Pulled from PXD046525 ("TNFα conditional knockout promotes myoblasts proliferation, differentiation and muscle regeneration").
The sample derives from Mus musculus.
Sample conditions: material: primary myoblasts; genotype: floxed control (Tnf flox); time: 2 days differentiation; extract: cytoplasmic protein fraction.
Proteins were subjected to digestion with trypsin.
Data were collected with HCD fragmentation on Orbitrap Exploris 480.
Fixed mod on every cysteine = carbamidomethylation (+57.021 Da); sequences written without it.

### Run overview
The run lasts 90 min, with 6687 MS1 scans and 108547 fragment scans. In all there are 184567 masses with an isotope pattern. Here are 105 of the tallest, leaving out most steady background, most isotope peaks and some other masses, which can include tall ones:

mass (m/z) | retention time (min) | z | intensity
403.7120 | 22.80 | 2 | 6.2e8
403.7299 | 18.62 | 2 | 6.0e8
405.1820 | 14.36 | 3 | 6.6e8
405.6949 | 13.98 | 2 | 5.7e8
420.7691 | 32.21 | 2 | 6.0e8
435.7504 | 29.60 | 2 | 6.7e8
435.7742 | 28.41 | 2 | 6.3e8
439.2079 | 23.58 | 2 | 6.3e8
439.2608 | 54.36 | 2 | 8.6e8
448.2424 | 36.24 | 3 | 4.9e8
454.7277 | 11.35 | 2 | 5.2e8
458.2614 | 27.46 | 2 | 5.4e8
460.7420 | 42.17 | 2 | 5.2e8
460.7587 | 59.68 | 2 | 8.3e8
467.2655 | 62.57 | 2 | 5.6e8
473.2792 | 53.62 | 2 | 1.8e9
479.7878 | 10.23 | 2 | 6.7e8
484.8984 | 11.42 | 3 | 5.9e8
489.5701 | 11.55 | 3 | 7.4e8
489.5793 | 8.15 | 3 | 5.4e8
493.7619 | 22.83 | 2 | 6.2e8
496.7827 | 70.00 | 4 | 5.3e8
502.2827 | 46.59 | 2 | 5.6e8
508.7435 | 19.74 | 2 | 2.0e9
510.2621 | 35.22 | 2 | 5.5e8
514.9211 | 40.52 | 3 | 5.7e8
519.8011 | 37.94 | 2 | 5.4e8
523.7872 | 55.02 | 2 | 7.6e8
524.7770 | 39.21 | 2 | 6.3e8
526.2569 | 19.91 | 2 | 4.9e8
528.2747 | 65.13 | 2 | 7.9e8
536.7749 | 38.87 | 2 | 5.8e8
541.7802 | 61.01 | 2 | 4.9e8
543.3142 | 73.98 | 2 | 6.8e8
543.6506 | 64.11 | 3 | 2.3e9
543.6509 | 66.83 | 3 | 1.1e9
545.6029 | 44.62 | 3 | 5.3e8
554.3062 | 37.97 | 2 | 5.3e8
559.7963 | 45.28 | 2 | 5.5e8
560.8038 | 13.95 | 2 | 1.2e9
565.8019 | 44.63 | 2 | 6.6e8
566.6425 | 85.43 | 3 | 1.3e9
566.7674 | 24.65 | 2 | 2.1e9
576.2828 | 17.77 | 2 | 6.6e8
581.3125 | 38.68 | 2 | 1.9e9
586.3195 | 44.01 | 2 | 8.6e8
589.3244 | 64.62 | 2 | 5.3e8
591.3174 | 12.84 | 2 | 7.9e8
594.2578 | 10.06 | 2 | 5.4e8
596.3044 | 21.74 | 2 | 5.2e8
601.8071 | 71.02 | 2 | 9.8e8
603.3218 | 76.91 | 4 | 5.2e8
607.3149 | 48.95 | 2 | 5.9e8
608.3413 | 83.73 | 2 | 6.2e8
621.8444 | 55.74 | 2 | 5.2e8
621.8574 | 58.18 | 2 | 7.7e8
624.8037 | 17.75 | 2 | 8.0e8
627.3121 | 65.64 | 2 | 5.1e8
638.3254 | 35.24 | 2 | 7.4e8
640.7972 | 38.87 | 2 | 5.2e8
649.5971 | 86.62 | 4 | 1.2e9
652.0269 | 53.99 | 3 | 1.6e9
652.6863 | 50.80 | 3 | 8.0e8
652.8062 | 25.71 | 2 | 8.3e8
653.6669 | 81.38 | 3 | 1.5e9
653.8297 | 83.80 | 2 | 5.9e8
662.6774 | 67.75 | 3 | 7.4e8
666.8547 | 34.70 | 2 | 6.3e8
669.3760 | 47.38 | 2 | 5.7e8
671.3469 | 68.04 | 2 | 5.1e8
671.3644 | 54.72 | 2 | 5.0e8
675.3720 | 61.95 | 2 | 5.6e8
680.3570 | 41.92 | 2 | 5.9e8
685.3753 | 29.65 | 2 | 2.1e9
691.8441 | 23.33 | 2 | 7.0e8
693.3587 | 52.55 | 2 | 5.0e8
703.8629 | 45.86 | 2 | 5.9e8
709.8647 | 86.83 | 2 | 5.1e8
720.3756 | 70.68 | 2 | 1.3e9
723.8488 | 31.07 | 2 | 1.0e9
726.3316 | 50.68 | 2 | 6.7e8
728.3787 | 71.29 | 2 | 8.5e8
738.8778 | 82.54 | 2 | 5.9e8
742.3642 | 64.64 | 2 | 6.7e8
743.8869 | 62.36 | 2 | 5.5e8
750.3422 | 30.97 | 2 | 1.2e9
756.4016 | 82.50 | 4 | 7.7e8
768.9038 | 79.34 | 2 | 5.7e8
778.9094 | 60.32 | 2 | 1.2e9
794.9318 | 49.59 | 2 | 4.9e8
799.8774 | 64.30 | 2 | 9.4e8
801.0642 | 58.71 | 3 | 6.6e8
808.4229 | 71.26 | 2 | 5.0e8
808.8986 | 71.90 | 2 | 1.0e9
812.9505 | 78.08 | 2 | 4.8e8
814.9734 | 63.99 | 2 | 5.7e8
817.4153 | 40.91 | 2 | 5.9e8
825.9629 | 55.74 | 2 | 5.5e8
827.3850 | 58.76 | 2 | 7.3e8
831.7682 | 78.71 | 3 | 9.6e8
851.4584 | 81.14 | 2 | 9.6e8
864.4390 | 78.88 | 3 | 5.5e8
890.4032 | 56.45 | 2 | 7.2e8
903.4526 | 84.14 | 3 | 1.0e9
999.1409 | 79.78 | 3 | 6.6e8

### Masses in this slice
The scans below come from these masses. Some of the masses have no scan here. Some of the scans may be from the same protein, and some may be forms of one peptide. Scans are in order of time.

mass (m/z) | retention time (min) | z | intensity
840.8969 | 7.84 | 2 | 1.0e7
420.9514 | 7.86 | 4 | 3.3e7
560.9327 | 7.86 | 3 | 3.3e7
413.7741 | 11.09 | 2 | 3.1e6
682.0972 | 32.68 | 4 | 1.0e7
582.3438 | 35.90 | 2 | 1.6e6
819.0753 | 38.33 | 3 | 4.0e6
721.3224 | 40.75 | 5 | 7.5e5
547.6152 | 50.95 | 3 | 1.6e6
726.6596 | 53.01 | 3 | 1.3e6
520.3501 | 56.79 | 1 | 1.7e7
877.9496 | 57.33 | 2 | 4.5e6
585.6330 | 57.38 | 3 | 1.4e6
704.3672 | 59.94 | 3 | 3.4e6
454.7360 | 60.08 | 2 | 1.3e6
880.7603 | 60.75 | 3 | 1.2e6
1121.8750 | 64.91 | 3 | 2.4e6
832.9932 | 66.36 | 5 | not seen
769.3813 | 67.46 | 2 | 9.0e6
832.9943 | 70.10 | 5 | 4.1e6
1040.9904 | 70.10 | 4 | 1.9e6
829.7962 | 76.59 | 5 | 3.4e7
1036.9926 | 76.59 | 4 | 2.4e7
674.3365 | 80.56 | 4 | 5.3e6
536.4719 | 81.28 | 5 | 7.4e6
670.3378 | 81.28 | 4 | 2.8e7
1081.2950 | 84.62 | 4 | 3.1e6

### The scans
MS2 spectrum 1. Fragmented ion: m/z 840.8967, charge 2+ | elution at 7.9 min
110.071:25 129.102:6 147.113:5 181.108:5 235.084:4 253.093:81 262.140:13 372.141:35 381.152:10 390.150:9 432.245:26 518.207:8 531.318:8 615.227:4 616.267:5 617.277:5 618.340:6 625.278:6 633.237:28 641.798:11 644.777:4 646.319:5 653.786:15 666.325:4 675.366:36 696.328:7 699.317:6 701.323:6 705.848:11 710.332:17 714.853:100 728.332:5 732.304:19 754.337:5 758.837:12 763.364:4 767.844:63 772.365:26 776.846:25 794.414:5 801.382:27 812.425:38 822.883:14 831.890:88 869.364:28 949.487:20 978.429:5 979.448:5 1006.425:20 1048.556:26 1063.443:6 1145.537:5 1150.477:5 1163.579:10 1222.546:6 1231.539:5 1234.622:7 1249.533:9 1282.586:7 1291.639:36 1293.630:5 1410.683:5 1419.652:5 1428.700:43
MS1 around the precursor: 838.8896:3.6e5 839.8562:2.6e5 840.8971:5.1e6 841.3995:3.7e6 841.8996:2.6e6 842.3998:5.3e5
Peak annotations:
ion	m/z
immonium H	110.07
y1-H2O	129.10
y1	147.11
b2-H2O	235.08
b2	253.09
y2	262.14
b3-H2O	372.14
int DHGA	381.15
b3	390.15
y4	432.25
b5	518.21
y5	531.32
b6-H2O	615.23
b12-H2O^2+	616.27
y6	618.34
b12^2+	625.28
b6	633.24
b13-H2O^2+	644.78
y13^2+	646.32
b13^2+	653.79
y7	675.37
b14-H2O^2+	701.32
y14-H2O^2+	705.85
b14^2+	710.33
y14^2+	714.85
b7	732.30
b15-H2O^2+	758.84
y15-H2O^2+	763.36
b15^2+	767.84
y15^2+	772.37
y8-H2O	794.41
y8	812.43
precursor-H2O^2+	831.89
b8	869.36
y9	949.49
a9	978.43
b9	1006.43
y10	1048.56
b10	1063.44
b11	1150.48
y11	1163.58
b12-H2O	1231.54
y12	1234.62
b12	1249.53
y13	1291.64
y14-H2O	1410.68
b14	1419.65
y14	1428.70
Peptide matches:
  HDHGADVHHGSVGLDK, probability 99%
Protein: Multiple coagulation factor deficiency protein 2 homolog (Mcfd2, Q8K5B2)

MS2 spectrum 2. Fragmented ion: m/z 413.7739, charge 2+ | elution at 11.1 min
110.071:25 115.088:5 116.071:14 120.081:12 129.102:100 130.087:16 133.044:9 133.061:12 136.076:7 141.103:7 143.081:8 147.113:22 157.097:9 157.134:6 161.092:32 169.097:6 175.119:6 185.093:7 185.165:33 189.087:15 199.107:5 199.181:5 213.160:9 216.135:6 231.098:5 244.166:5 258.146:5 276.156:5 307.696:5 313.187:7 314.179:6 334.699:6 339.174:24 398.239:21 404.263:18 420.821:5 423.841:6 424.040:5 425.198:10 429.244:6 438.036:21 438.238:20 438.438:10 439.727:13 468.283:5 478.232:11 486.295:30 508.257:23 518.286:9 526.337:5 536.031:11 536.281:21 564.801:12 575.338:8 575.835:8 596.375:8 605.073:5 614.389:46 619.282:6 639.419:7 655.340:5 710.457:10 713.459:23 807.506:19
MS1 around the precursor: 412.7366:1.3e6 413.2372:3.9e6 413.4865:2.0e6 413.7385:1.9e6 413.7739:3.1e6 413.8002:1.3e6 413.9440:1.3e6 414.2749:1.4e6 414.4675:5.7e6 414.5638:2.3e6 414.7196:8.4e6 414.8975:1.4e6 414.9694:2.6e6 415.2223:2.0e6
Peak annotations:
ion	m/z
y1-H2O	129.10
y1-NH3	130.09
y1	147.11
a2	185.17
b2	213.16
y2-H2O	258.15
y2	276.16
y5^2+	307.70
y4-H2O	468.28
y4	486.30
y5-H2O	596.38
y5	614.39
y6	713.46
Peptide matches:
  IVKPLEK, probability 85%
Protein: Nestin (Nes, Q6P5H2)

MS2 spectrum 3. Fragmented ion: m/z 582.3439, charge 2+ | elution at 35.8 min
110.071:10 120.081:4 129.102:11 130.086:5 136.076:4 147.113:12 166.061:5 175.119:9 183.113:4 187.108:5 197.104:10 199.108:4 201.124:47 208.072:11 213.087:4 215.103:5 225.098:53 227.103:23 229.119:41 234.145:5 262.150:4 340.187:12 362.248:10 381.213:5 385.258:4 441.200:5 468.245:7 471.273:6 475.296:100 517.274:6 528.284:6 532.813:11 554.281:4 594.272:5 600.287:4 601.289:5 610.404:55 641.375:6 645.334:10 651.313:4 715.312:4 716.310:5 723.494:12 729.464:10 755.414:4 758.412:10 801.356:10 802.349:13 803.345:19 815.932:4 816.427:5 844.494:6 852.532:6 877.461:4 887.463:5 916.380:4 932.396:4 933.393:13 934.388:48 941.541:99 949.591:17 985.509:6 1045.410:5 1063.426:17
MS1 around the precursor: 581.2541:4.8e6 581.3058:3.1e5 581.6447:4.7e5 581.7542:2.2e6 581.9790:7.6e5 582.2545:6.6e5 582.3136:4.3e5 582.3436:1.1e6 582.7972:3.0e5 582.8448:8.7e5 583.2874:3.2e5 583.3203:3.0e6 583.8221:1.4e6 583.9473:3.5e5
Peak annotations:
ion	m/z
y1	175.12
a2	187.11
b2	215.10
int PEL	340.19
y6^2+	362.25
b7-H2O^2+	381.21
y3	385.26
b4	441.20
y8^2+	475.30
y9^2+	532.81
b5	554.28
y5	610.40
y6	723.49
y7	852.53
y8	949.59
Peptide matches:
  VDPELPKPLR, probability 99%
Protein: Nestin (Nes, Q6P5H2)
Probable co-eluting peptide: RNLGSINTELQDVQR, 3+, precursor 581.65. Ions: y4 517.27, b6 641.38, y5 645.33, b7 755.41, y6 758.41, y7 887.46, b9 985.51

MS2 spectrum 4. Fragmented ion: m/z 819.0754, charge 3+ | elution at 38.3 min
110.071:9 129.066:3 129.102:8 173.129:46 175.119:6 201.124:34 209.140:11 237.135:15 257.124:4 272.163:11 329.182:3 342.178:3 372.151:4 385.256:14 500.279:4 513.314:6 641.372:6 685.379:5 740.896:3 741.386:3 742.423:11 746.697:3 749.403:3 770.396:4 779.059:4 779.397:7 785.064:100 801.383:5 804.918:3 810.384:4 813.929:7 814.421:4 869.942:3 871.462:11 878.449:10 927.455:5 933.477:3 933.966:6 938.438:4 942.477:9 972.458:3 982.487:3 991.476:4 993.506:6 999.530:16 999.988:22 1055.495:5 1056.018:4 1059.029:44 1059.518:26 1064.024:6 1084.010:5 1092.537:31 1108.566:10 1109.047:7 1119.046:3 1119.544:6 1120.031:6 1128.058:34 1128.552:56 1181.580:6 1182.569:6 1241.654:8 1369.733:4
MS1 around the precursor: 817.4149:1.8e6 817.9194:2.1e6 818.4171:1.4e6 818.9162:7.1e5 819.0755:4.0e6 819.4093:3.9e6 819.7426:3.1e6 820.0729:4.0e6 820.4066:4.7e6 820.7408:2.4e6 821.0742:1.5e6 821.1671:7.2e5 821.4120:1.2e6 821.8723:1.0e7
Peak annotations:
ion	m/z
int AG	129.07
a2	173.13
y1	175.12
b2	201.12
int QQ	257.12
b3	272.16
b4	329.18
int QDQ	372.15
y3	385.26
y4	513.31
y5	641.37
y11^2+	685.38
y12-NH3^2+	740.90
y6	742.42
y12^2+	749.40
y13-H2O^2+	804.92
y13^2+	813.93
y14-NH3^2+	869.94
y7	871.46
y14^2+	878.45
y15-H2O^2+	933.48
y15-NH3^2+	933.97
y15^2+	942.48
y8-NH3	982.49
y16-NH3^2+	991.48
y8	999.53
y16^2+	999.99
y17-NH3^2+	1055.50
y17^2+	1064.02
y18-NH3^2+	1084.01
y18^2+	1092.54
y19-H2O^2+	1119.05
y19-NH3^2+	1119.54
y19^2+	1128.06
y9	1128.55
y10	1241.65
y11	1369.73
Peptide matches:
  SLAGQDQEEQKLEQETQQPLR, probability 99%
Protein: Nestin (Nes, Q6P5H2)

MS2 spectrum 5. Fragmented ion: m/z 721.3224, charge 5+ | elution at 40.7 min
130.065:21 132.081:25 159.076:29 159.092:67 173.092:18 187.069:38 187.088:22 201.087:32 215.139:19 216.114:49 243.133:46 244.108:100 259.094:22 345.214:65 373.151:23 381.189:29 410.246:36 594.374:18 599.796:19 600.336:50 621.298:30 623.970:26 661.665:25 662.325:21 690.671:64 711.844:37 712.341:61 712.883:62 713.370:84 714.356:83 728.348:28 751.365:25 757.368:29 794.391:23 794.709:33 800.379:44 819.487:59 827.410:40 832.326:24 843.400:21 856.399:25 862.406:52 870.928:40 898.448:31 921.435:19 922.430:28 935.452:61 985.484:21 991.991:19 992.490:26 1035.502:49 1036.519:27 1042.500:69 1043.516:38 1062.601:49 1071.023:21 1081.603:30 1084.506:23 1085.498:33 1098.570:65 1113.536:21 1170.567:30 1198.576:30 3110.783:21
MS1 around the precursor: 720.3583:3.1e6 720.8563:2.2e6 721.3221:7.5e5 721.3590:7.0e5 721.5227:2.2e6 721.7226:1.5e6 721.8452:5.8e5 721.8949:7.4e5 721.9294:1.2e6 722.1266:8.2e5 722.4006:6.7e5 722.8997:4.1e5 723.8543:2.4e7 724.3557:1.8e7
Peak annotations:
ion	m/z
immonium W	159.09
a2	216.11
b2	244.11
b3	373.15
y7^2+	410.25
y5	594.37
y17^3+	623.97
y18^3+	661.67
y19^3+	690.67
y20^3+	714.36
y21^3+	757.37
y22^3+	800.38
y7	819.49
b8	832.33
y23^3+	843.40
y24^3+	862.41
y16^2+	870.93
y17^2+	935.45
y18^2+	991.99
y18^2+ M+1	992.49
y19^2+	1035.50
y20^2+	1071.02
Peptide matches:
  GWEESGEGWGEEEASLETSDHEGSHAPQPRPPK, probability 90%
Protein: Nestin (Nes, Q6P5H2)
Probable co-eluting peptide: KDHPFGFVAVPTK, 2+, precursor 721.90. Ions: y3 345.21, b3 381.19, y10 1062.60, b10 1098.57

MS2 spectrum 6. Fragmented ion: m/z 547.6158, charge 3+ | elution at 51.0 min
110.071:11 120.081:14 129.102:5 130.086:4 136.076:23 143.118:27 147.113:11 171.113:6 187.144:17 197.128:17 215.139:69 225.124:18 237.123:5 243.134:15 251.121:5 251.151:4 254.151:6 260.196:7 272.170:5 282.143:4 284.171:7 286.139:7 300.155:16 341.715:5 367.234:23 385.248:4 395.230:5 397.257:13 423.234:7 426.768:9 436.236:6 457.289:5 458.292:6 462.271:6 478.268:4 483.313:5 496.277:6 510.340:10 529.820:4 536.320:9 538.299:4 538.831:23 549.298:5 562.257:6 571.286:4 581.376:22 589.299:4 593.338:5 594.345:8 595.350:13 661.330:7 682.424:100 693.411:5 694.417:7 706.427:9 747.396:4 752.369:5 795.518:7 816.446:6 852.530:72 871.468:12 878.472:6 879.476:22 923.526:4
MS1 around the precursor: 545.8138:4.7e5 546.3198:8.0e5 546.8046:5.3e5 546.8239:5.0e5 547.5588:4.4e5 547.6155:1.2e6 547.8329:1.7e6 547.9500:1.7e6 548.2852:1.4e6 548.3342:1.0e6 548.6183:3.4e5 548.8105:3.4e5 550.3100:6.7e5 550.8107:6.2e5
Peak annotations:
ion	m/z
immonium H	110.07
y1-H2O	129.10
y1-NH3	130.09
immonium Y	136.08
y1	147.11
b2-NH3	225.12
y2	284.17
y7^2+	436.24
y4	562.26
b5-H2O	589.30
y5	661.33
y7	871.47
Peptide matches:
  QLTYTYPLVYDHK, probability 90%
Protein: Deoxyribonuclease-2-alpha (Dnase2, P56542)
Probable co-eluting peptide: ELGITALHIK, 2+, precursor 547.83. Ions: b2 243.13, y2 260.20, b3 300.16, y3 397.26, y4 510.34, y5 581.38, y6 682.42, y8 852.53

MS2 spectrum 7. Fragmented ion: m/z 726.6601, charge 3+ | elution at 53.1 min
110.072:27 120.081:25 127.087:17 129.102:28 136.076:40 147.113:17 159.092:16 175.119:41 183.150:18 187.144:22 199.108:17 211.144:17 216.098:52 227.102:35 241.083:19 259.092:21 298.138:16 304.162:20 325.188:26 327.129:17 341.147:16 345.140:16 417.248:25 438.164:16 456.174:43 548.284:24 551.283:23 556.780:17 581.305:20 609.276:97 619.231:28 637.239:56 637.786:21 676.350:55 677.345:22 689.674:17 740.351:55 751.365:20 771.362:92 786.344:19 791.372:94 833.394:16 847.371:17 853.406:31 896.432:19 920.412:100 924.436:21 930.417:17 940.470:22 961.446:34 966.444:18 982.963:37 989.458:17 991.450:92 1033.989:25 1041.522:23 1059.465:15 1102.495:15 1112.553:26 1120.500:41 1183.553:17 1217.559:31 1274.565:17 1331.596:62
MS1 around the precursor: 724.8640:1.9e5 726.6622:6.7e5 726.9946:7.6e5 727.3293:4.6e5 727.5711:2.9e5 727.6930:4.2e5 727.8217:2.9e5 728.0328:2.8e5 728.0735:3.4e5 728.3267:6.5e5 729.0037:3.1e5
Peak annotations:
ion	m/z
immonium Y	136.08
y1	175.12
int PL-CO	183.15
int PE-CO	199.11
int PL	211.14
int SQ	216.10
int PE	227.10
b2-H2O	241.08
b2	259.09
int PEA	298.14
y2	304.16
int PLGG	325.19
int ESQ-H2O	327.13
int GGPE	341.15
int ESQ	345.14
y3	417.25
b4-H2O	456.17
y4	548.28
int PLGGPE	551.28
y10^2+	609.28
b5-H2O	619.23
b5	637.24
y11^2+	637.79
y5	676.35
y14^2+	771.36
y6	791.37
b7	847.37
y7	920.41
y8	991.45
y9-H2O	1102.50
y9	1120.50
y10	1217.56
y11	1274.57
y12	1331.60
Peptide matches:
  EESQYPLGGPEAEDQMLER, probability 99%
Protein: Nestin (Nes, Q6P5H2)

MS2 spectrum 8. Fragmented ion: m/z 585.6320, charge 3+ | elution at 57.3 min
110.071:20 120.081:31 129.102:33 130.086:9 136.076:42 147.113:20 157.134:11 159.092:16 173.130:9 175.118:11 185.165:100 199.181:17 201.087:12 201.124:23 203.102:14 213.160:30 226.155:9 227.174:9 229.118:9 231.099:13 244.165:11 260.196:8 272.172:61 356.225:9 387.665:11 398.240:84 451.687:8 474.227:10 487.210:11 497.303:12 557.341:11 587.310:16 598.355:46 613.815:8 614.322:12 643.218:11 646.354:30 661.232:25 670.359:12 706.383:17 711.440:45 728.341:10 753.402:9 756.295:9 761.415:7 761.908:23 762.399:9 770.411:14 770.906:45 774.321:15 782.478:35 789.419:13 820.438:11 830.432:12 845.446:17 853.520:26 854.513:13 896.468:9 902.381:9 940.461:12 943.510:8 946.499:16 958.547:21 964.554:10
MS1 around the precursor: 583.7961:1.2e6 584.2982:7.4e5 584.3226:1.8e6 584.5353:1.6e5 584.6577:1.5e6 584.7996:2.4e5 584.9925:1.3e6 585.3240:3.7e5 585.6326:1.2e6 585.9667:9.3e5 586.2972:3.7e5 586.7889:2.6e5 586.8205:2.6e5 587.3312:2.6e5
Peak annotations:
ion	m/z
y1-H2O	129.10
y1-NH3	130.09
y1	147.11
a2	203.10
y2-H2O	226.16
b2	231.10
y2	244.17
y7^2+	356.23
y4	398.24
y5	497.30
y6	598.36
b6-H2O	643.22
b6	661.23
y7	711.44
b7-H2O	756.30
b7	774.32
y8	782.48
y9	853.52
b8	902.38
y10-NH3	964.55
Peptide matches:
  TEEDEGLQAALTVPGPK, probability 99%
Protein: Nestin (Nes, Q6P5H2)

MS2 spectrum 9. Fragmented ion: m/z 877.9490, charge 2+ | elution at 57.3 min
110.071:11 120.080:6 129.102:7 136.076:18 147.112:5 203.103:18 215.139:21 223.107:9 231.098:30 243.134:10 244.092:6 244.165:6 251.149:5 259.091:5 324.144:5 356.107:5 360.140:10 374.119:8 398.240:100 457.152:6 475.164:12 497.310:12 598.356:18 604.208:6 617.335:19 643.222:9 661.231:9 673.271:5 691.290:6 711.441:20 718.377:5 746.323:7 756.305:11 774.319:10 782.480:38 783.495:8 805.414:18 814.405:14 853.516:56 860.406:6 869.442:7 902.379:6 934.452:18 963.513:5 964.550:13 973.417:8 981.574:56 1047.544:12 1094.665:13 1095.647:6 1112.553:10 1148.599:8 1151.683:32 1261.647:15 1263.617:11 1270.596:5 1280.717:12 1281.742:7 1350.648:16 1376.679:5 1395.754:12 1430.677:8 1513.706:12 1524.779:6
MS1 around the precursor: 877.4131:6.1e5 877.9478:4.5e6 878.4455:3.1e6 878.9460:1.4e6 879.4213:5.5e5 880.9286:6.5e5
Same neutral mass as scan 8, at another charge and at about the same time. Shared peaks include that scan's y1, y2, y4, y5, y6, y7, y8 and y9.
Peak annotations:
ion	m/z
y1-H2O	129.10
y1	147.11
a2	203.10
int LT	215.14
b2	231.10
y2	244.17
int EE	259.09
int EED-H2O	356.11
b3	360.14
int EED	374.12
y4	398.24
b4-H2O	457.15
b4	475.16
y5	497.31
y6	598.36
b5	604.21
b6-H2O	643.22
b6	661.23
y7	711.44
a7	746.32
b7-H2O	756.31
b7	774.32
y8	782.48
y9	853.52
precursor-NH3^2+	869.44
b8	902.38
y10-NH3	964.55
b9	973.42
y10	981.57
y11	1094.67
y12	1151.68
y13	1280.72
y14	1395.75
y15	1524.78
Peptide matches:
  TEEDEGLQAALTVPGPK, probability 99%
Protein: Nestin (Nes, Q6P5H2)

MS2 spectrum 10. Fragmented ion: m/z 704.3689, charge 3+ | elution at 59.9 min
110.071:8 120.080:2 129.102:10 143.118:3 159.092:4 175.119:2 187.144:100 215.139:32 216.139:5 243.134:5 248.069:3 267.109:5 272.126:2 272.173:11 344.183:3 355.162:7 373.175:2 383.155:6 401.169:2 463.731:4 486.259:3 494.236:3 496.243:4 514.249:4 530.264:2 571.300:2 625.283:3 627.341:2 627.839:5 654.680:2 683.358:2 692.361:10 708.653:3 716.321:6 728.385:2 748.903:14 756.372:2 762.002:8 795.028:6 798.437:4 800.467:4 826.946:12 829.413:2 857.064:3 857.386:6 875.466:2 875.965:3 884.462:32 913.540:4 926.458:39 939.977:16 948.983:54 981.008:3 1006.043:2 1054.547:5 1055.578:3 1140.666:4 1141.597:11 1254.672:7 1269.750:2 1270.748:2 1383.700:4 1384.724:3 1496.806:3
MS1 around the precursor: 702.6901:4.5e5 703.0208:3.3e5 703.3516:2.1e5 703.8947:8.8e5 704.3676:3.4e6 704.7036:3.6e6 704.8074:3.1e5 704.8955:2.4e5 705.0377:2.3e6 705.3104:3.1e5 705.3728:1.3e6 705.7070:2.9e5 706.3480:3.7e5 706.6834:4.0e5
Peak annotations:
ion	m/z
y1	175.12
a2	187.14
b2	215.14
int LE	243.13
int N[Deamidated]GV	272.13
y2	272.17
b3	344.18
int EN[Deamidated]GV	401.17
y8^2+	463.73
y4	530.26
y10^2+	571.30
y11^2+	627.84
y12-H2O^2+	683.36
y12^2+	692.36
y6	716.32
b7	728.39
y13^2+	748.90
y14^2+	798.44
y15^2+	826.95
y7	829.41
y16-H2O^2+	875.47
y16-H2O^2+ M+1	875.97
y16^2+	884.46
y8	926.46
y17-H2O^2+	939.98
y17^2+	948.98
y9	1054.55
y10	1141.60
y11	1254.67
y12	1383.70
y13	1496.81
Peptide matches:
  TLEN[Deamidated]GVLELSKPLGEEEPR, probability 99%
Protein: Nestin (Nes, Q6P5H2)

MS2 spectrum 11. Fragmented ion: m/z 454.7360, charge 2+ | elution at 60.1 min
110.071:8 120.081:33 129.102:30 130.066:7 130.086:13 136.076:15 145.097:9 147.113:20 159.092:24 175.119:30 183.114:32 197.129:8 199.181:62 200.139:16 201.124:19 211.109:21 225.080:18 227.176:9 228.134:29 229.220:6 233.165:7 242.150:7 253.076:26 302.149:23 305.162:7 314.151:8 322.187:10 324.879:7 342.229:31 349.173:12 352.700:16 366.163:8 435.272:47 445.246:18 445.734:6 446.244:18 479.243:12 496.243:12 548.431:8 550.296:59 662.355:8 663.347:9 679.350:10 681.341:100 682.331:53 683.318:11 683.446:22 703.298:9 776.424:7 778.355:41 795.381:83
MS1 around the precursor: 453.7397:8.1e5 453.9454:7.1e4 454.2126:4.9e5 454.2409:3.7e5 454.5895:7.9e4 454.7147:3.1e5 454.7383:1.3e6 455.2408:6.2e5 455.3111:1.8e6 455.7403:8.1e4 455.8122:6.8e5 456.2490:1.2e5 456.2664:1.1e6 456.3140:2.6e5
Peak annotations: -
Peptide matches: none found

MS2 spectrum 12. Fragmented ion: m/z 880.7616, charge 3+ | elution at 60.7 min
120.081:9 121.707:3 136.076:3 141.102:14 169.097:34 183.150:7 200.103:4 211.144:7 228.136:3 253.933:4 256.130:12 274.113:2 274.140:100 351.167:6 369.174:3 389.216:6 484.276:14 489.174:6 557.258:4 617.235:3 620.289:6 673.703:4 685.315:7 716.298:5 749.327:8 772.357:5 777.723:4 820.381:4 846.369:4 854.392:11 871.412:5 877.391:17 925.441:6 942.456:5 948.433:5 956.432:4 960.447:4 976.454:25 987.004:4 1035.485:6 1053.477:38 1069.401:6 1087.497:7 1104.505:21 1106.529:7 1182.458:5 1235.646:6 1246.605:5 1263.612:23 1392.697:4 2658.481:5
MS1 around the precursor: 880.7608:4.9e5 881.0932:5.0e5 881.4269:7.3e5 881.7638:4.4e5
Peak annotations:
ion	m/z
immonium F	120.08
int PA-CO	141.10
int PA	169.10
int PL-CO	183.15
int AQ	200.10
int PL	211.14
int QV	228.14
y3-H2O	256.13
y3	274.14
int PPSS	369.17
b3	389.22
y5	484.28
int QCAE	489.17
int PTTGEA	557.26
b5	620.29
b6	749.33
b7	877.39
b8	976.45
b9-NH3	1087.50
b9	1104.51
Peptide matches:
  FLQCAEQVQPPSSPTTGEAQPLPAS, probability 90%
Protein: Coiled-coil-helix-coiled-coil-helix domain-containing protein 5 (Chchd5, Q9CQP3)

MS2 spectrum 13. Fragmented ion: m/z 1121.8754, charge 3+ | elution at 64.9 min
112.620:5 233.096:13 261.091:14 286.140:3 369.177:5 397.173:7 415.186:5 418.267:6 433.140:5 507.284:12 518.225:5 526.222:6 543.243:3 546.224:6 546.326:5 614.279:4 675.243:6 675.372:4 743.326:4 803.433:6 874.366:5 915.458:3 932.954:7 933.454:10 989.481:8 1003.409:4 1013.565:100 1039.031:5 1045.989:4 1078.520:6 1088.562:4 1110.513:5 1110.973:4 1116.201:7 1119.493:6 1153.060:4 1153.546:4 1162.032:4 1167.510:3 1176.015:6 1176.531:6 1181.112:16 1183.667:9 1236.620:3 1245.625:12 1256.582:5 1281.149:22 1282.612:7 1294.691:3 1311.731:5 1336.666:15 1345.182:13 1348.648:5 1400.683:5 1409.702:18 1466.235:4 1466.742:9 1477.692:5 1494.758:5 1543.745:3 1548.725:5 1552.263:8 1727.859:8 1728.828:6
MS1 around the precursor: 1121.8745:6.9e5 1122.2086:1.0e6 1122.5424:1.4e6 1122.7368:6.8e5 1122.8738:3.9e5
Peak annotations:
ion	m/z
a2	233.10
b2	261.09
int N[Deamidated]GL	286.14
int EN[Deamidated]GL	415.19
y4	418.27
b4	433.14
y9^2+	507.28
b5	546.22
y5	546.33
y6	675.37
y7	803.43
b8	874.37
y17^2+	932.95
y17^2+ M+1	933.45
b9	1003.41
y9	1013.57
y19^2+	1039.03
y20^2+	1088.56
b21-NH3^2+	1110.97
precursor-NH3^3+	1116.20
b21^2+	1119.49
b22-NH3^2+	1167.51
b22^2+	1176.02
y22^2+	1181.11
y11	1183.67
y23-H2O^2+	1236.62
y23^2+	1245.63
y24^2+	1281.15
y12-NH3	1294.69
y12	1311.73
y25-NH3^2+	1336.67
y25^2+	1345.18
y26-H2O^2+	1400.68
y26^2+	1409.70
y27^2+	1466.24
y27^2+ M+1	1466.74
y28^2+	1494.76
y29-NH3^2+	1543.75
y29^2+	1552.26
y16	1727.86
Peptide matches:
  MEN[Deamidated]GLEQAEGQVVLHGDEDQGIPLQEQGTLK, probability 98%
Protein: Nestin (Nes, Q6P5H2)

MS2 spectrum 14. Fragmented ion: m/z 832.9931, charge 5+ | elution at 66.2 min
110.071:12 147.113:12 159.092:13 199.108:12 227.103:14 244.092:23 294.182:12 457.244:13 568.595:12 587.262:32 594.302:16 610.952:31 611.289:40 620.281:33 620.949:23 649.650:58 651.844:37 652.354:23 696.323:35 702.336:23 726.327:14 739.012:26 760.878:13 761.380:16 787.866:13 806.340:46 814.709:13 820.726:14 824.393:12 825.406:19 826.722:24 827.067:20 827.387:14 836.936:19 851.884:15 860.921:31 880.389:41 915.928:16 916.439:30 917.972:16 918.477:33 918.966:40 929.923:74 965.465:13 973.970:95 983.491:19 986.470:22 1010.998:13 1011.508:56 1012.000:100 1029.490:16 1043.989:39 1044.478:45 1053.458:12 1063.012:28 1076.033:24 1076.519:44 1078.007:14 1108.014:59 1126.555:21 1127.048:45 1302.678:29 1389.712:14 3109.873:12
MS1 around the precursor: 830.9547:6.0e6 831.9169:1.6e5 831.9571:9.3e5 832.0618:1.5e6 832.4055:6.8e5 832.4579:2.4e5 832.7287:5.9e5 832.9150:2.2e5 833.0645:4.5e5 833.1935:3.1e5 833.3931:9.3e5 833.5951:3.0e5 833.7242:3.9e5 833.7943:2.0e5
Peak annotations:
ion	m/z
immonium H	110.07
y1	147.11
int PE-CO	199.11
int PE	227.10
int DQ	244.09
y2	294.18
y3	457.24
b15^3+	587.26
y4	594.30
b16^3+	620.28
y16^3+	649.65
y10^2+	651.84
b18^3+	696.32
b19^3+	739.01
y12^2+	760.88
y12^2+ M+1	761.38
y13^2+	825.41
b14^2+	851.88
y14^2+	860.92
b15^2+	880.39
y15-H2O^2+	916.44
b16^2+	929.92
y16-NH3^2+	965.47
y16^2+	973.97
b17^2+	986.47
b9-H2O	1029.49
b18^2+	1043.99
y27^3+	1076.52
b19^2+	1108.01
y10	1302.68
y11	1389.71
Peptide matches:
  STVHDQEHIM[Oxidation]EHLEGVIDQPEAEMSPQELQLHYFK, probability 90%
Protein: Multiple coagulation factor deficiency protein 2 homolog (Mcfd2, Q8K5B2)

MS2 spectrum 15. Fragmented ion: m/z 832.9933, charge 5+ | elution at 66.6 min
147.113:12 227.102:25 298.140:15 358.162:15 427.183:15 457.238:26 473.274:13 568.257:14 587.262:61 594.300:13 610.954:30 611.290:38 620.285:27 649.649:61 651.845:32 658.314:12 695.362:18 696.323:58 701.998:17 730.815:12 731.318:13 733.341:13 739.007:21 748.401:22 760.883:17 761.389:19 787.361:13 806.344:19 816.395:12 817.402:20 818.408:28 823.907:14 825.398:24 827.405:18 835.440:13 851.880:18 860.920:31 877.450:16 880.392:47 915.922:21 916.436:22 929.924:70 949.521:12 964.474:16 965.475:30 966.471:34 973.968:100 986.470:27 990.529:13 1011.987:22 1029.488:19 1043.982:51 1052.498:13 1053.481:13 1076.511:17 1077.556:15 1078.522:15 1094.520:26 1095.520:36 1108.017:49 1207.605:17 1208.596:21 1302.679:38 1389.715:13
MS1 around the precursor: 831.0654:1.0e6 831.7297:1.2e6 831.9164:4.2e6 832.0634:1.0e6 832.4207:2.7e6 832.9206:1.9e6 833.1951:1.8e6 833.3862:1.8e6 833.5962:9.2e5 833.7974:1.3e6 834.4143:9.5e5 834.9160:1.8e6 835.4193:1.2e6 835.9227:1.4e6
The same precursor as scan 14 and at about the same time. Shared peaks include that scan's y10^2+, y11, y12^2+, y13^2+, y14^2+, y16^2+, y16^3+ and y27^3+.
Peak annotations:
ion	m/z
y1	147.11
int PE	227.10
int PEA	298.14
int PEAE	427.18
y3	457.24
b14^3+	568.26
b15^3+	587.26
y4	594.30
b16^3+	620.29
y16^3+	649.65
y10^2+	651.85
y11^2+	695.36
b18^3+	696.32
b12^2+	730.82
b12^2+ M+1	731.32
b19^3+	739.01
y12^2+	760.88
y12^2+ M+1	761.39
b13^2+	787.36
y13-H2O^2+	816.40
y6-NH3	818.41
y13^2+	825.40
y6	835.44
b14^2+	851.88
y14^2+	860.92
b15^2+	880.39
y15-H2O^2+	916.44
b16^2+	929.92
y16^2+	973.97
b17^2+	986.47
b9-H2O	1029.49
b18^2+	1043.98
y27^3+	1076.51
y8	1077.56
y18^2+	1095.52
b19^2+	1108.02
y10	1302.68
y11	1389.72
Peptide matches:
  STVHDQEHIM[Oxidation]EHLEGVIDQPEAEMSPQELQLHYFK, probability 98%
Protein: Multiple coagulation factor deficiency protein 2 homolog (Mcfd2, Q8K5B2)

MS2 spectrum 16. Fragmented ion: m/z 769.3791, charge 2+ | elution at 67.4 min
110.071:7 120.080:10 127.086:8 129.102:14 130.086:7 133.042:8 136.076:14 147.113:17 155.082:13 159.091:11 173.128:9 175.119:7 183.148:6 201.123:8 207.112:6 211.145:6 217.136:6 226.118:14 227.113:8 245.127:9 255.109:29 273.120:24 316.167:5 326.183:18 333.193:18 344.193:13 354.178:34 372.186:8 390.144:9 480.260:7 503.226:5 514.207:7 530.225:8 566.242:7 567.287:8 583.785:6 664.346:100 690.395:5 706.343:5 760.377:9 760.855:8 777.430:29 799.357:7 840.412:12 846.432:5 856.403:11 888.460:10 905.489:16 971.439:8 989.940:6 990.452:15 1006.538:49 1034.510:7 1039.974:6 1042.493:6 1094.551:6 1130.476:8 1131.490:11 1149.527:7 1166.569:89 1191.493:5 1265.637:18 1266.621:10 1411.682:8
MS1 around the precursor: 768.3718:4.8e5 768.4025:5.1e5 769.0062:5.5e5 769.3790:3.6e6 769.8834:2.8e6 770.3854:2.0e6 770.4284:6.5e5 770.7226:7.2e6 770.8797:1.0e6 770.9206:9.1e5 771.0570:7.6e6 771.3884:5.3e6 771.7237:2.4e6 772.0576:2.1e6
Peak annotations:
ion	m/z
immonium F	120.08
y1-H2O	129.10
y1-NH3	130.09
immonium C(cam)	133.04
y1	147.11
immonium W	159.09
int TV-CO	173.13
int LP-CO	183.15
int TV	201.12
int LP	211.15
a4	245.13
b4-H2O	255.11
b4	273.12
y2-NH3	316.17
y2	333.19
a5	344.19
b5-H2O	354.18
b5	372.19
int CTQ	390.14
y3	480.26
int CTQL	503.23
b6-H2O	514.21
y9^2+	583.79
y5	664.35
precursor-H2O^2+	760.38
y6	777.43
b9-H2O	856.40
y7-NH3	888.46
y7	905.49
y8	1006.54
y9	1166.57
y10	1265.64
Peptide matches:
  GGGTVCTQLPSFWK, probability 99%
Protein: Deoxyribonuclease-2-alpha (Dnase2, P56542)

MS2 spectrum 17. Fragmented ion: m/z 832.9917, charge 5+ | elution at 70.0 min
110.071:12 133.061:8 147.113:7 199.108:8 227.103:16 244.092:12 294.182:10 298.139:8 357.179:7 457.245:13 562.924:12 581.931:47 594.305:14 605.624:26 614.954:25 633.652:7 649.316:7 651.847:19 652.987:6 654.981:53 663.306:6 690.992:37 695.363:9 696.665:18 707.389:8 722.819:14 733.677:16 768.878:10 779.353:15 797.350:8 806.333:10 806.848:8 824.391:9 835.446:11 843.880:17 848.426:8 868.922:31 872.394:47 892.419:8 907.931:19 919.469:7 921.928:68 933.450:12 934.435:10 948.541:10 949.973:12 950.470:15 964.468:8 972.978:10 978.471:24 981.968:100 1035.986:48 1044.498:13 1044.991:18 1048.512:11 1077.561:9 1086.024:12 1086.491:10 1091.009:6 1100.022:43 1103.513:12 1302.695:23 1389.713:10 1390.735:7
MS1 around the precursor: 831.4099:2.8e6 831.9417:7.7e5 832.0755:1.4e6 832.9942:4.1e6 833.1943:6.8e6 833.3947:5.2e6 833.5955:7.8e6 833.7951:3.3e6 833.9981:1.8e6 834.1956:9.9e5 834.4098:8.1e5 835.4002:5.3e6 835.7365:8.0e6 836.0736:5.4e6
The same precursor as scan 14, but 4 min later. A modification may sit on another residue here, which would move the fragments between the two sites. The peaks in common include scan 14's y1, y2, y3, y4, y10, y10^2+ and y11.
Peak annotations:
ion	m/z
immonium H	110.07
y1	147.11
int PE-CO	199.11
int PE	227.10
int DQ	244.09
y2	294.18
int PEA	298.14
int IDQ	357.18
y3	457.25
b14^3+	562.92
b15^3+	581.93
y4	594.31
b16^3+	614.95
y10^2+	651.85
y16^3+	654.98
b18^3+	690.99
y11^2+	695.36
y5	707.39
b12^2+	722.82
b19^3+	733.68
y12^2+	768.88
b7	797.35
y13-H2O^2+	824.39
y6	835.45
b14^2+	843.88
y14^2+	868.92
b15^2+	872.39
b16^2+	921.93
y15^2+	933.45
y7	948.54
y16-CH4SO^2+	949.97
y16-CH4SO^2+ M+1	950.47
b17^2+	978.47
y16^2+	981.97
b18^2+	1035.99
b19-H2O^2+	1091.01
b19^2+	1100.02
y18^2+	1103.51
y10	1302.70
y11	1389.71
Peptide matches:
  STVHDQEHIMEHLEGVIDQPEAEM[Oxidation]SPQELQLHYFK, probability 99%
Protein: Multiple coagulation factor deficiency protein 2 homolog (Mcfd2, Q8K5B2)

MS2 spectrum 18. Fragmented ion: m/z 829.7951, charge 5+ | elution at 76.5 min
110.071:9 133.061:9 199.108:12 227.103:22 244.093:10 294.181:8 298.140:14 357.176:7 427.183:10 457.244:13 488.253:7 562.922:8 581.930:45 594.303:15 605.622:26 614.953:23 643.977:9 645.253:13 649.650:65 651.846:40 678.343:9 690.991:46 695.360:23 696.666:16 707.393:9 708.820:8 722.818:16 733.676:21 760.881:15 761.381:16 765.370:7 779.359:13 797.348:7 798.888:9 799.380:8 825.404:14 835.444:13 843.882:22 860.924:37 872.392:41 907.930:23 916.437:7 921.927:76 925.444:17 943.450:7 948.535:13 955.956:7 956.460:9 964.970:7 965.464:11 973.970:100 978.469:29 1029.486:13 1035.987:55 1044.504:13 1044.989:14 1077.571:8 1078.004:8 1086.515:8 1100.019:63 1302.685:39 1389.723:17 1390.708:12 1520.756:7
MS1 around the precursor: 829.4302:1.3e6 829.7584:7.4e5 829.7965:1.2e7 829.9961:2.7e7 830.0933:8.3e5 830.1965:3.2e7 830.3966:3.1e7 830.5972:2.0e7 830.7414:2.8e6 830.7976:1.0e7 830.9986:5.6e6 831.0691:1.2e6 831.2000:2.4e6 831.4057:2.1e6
Relative to scan 17, the neutral mass is about 15.98 Da lighter. Recurring here: that scan's y4, y5, y6, y7, y10, y10^2+, y11 and y11^2+. Shifted by that mass, divided by the ion's charge: that scan's y12^2+ to 760.88, y14^2+ to 860.92, y15^2+ to 925.44, y16^2+ to 973.97, y16^3+ to 649.65.
Peak annotations:
ion	m/z
immonium H	110.07
int PE-CO	199.11
int PE	227.10
int DQ	244.09
y2	294.18
int PEA	298.14
int IDQ	357.18
int PEAE	427.18
y3	457.24
b14^3+	562.92
b15^3+	581.93
y4	594.30
b16^3+	614.95
int PEAEMS	645.25
y16^3+	649.65
y10^2+	651.85
b18^3+	690.99
y11^2+	695.36
y5	707.39
b12^2+	722.82
b19^3+	733.68
y12^2+	760.88
y12^2+ M+1	761.38
b13^2+	779.36
b7	797.35
y13^2+	825.40
y6	835.44
b14^2+	843.88
y14^2+	860.92
b15^2+	872.39
y15-H2O^2+	916.44
b16^2+	921.93
y15^2+	925.44
y7	948.54
y16-H2O^2+	964.97
y16-NH3^2+	965.46
y16^2+	973.97
b17^2+	978.47
b18^2+	1035.99
y8	1077.57
y18-H2O^2+	1086.52
b19^2+	1100.02
y10	1302.69
y11	1389.72
y12	1520.76
Peptide matches:
  STVHDQEHIMEHLEGVIDQPEAEMSPQELQLHYFK, probability 99%
Protein: Multiple coagulation factor deficiency protein 2 homolog (Mcfd2, Q8K5B2)

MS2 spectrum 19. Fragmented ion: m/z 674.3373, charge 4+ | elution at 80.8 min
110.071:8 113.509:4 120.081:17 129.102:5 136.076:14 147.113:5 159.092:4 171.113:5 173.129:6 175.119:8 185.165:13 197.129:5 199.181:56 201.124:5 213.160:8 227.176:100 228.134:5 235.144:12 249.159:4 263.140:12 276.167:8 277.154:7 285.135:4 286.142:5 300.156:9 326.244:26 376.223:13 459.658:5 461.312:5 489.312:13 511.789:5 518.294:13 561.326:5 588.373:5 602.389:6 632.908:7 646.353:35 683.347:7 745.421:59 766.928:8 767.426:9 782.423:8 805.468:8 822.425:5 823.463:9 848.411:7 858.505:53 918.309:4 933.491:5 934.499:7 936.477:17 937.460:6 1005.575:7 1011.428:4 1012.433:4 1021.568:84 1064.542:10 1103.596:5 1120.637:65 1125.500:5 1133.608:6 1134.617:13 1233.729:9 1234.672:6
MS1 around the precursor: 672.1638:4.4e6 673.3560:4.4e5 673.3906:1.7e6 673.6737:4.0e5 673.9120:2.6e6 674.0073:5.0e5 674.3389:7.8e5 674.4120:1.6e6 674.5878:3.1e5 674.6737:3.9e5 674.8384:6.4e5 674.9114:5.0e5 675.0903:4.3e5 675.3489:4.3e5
Peak annotations:
ion	m/z
immonium H	110.07
y1-H2O	129.10
immonium Y	136.08
y1	147.11
b8-H2O^2+	459.66
y14^2+	766.93
y14^2+ M+1	767.43
y7	805.47
y15^2+	823.46
b8-H2O	918.31
y9	1005.58
Peptide matches:
  M[Oxidation]HDYDGNSLLDGLELSIAITHVHK, probability 60%
Protein: Multiple coagulation factor deficiency protein 2 homolog (Mcfd2, Q8K5B2), if the peptide is right

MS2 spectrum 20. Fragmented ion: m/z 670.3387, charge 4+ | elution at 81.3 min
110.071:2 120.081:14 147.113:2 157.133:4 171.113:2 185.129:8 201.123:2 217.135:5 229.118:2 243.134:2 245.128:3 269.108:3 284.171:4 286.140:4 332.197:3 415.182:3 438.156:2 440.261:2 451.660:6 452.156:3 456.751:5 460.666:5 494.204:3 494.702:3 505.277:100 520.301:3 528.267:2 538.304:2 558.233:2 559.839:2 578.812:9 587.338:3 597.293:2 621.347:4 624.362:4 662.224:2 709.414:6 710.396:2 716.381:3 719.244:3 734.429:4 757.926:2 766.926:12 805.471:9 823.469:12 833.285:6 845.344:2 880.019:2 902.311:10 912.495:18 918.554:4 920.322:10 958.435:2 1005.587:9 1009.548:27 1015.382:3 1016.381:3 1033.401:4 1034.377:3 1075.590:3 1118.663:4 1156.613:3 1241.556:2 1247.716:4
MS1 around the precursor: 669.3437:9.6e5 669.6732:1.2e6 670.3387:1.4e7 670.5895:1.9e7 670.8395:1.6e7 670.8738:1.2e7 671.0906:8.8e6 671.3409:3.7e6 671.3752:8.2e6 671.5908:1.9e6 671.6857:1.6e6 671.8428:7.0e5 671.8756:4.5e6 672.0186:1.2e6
Peak annotations:
ion	m/z
immonium H	110.07
y1	147.11
b2	269.11
y2	284.17
int LDG	286.14
int DGLE	415.18
b8-H2O^2+	451.66
b8-NH3^2+	452.16
b8^2+	460.67
y4	520.30
y10^2+	559.84
y5	621.35
y11^2+	624.36
b5	662.22
y13^2+	709.41
b6	719.24
y6	734.43
y14-H2O^2+	757.93
y14^2+	766.93
y7	805.47
y15^2+	823.47
b7	833.29
y16^2+	880.02
b8-H2O	902.31
y8	918.55
b8	920.32
y9	1005.59
b9-H2O	1015.38
b9-NH3	1016.38
b9	1033.40
y10	1118.66
y11	1247.72
Peptide matches:
  MHDYDGNSLLDGLELSIAITHVHK, probability 99%
Protein: Multiple coagulation factor deficiency protein 2 homolog (Mcfd2, Q8K5B2)

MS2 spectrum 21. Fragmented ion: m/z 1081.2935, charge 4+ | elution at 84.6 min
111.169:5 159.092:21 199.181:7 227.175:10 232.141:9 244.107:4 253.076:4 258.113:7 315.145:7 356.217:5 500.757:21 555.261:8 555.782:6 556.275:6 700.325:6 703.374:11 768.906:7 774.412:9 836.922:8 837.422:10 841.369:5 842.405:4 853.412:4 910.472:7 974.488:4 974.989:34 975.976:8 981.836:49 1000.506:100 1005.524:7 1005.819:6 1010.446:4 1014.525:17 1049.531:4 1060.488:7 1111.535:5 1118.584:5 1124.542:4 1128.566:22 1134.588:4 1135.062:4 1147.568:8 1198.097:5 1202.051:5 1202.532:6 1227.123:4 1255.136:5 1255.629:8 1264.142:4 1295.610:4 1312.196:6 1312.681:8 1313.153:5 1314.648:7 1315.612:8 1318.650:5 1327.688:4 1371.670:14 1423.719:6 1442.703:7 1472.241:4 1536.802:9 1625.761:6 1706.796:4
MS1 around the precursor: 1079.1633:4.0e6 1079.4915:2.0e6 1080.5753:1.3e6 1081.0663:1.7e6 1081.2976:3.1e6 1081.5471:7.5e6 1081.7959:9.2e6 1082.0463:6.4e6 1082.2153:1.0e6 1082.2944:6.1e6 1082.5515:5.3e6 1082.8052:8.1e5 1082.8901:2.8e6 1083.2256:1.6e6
Peak annotations:
ion	m/z
immonium W	159.09
a2	199.18
b2	227.18
y2	232.14
int GW	244.11
int WQ	315.15
b3	356.22
y10^2+	500.76
int PCSPI	555.26
y11-H2O^2+	555.78
y11-NH3^2+	556.28
y7	703.37
y8	774.41
b8	910.47
y10	1000.51
b18-H2O^2+	1005.52
b18^2+	1014.53
y11-NH3	1111.54
y11	1128.57
b22^2+	1227.12
b23^2+	1255.63
y12	1314.65
y13	1371.67
y14	1442.70
Peptide matches:
  LLEPCSPIPILTDAHELQPQAEGIQEAGWQPEAGTEALGR, probability 90%
Protein: Nestin (Nes, Q6P5H2)

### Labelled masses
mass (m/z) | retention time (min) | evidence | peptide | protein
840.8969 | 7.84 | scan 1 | HDHGADVHHGSVGLDK | Mcfd2
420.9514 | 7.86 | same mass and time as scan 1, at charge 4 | HDHGADVHHGSVGLDK | Mcfd2
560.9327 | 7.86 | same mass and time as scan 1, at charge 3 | HDHGADVHHGSVGLDK | Mcfd2
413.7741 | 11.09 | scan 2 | IVKPLEK | Nes
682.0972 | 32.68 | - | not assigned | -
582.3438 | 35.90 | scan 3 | VDPELPKPLR | Nes
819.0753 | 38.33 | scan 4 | SLAGQDQEEQKLEQETQQPLR | Nes
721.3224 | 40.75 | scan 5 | GWEESGEGWGEEEASLETSDHEGSHAPQPRPPK | Nes
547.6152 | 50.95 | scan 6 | QLTYTYPLVYDHK | Dnase2
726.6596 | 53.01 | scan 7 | EESQYPLGGPEAEDQMLER | Nes
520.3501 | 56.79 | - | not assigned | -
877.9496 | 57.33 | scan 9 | TEEDEGLQAALTVPGPK | Nes
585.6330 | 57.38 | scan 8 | TEEDEGLQAALTVPGPK | Nes
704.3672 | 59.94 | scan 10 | TLEN[Deamidated]GVLELSKPLGEEEPR | Nes
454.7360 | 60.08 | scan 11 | not assigned | -
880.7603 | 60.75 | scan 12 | FLQCAEQVQPPSSPTTGEAQPLPAS | Chchd5
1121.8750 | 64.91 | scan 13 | MEN[Deamidated]GLEQAEGQVVLHGDEDQGIPLQEQGTLK | Nes
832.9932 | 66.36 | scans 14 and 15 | STVHDQEHIM[Oxidation]EHLEGVIDQPEAEMSPQELQLHYFK | Mcfd2
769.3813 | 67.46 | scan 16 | GGGTVCTQLPSFWK | Dnase2
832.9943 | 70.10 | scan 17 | STVHDQEHIMEHLEGVIDQPEAEM[Oxidation]SPQELQLHYFK | Mcfd2
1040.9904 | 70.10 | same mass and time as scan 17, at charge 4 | STVHDQEHIMEHLEGVIDQPEAEM[Oxidation]SPQELQLHYFK | Mcfd2
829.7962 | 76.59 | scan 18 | STVHDQEHIMEHLEGVIDQPEAEMSPQELQLHYFK | Mcfd2
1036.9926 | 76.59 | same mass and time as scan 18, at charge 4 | STVHDQEHIMEHLEGVIDQPEAEMSPQELQLHYFK | Mcfd2
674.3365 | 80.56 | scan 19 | M[Oxidation]HDYDGNSLLDGLELSIAITHVHK (uncertain) | Mcfd2, if the peptide is right
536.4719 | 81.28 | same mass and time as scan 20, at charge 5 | MHDYDGNSLLDGLELSIAITHVHK | Mcfd2
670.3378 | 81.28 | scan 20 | MHDYDGNSLLDGLELSIAITHVHK | Mcfd2
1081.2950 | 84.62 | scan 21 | LLEPCSPIPILTDAHELQPQAEGIQEAGWQPEAGTEALGR | Nes

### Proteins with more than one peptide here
- Scans 1, 14, 15, 17, 18 and 20: 3 peptides of Multiple coagulation factor deficiency protein 2 homolog (Mcfd2, Q8K5B2). These scans cover residues 27-101 of its 145 residues. Scan 19 may belong here too.
- Scans 2, 3, 4, 5, 7, 8, 9, 10, 13 and 21: 9 peptides of Nestin (Nes, Q6P5H2). These scans cover residues 597-615, 658-676, 872-878, 1032-1052, 1067-1076, 1426-1515 and 1801-1831 of its 1864 residues.
- Scans 6 and 16: 2 peptides of Deoxyribonuclease-2-alpha (Dnase2, P56542). These scans cover residues 175-187 and 324-337 of its 353 residues.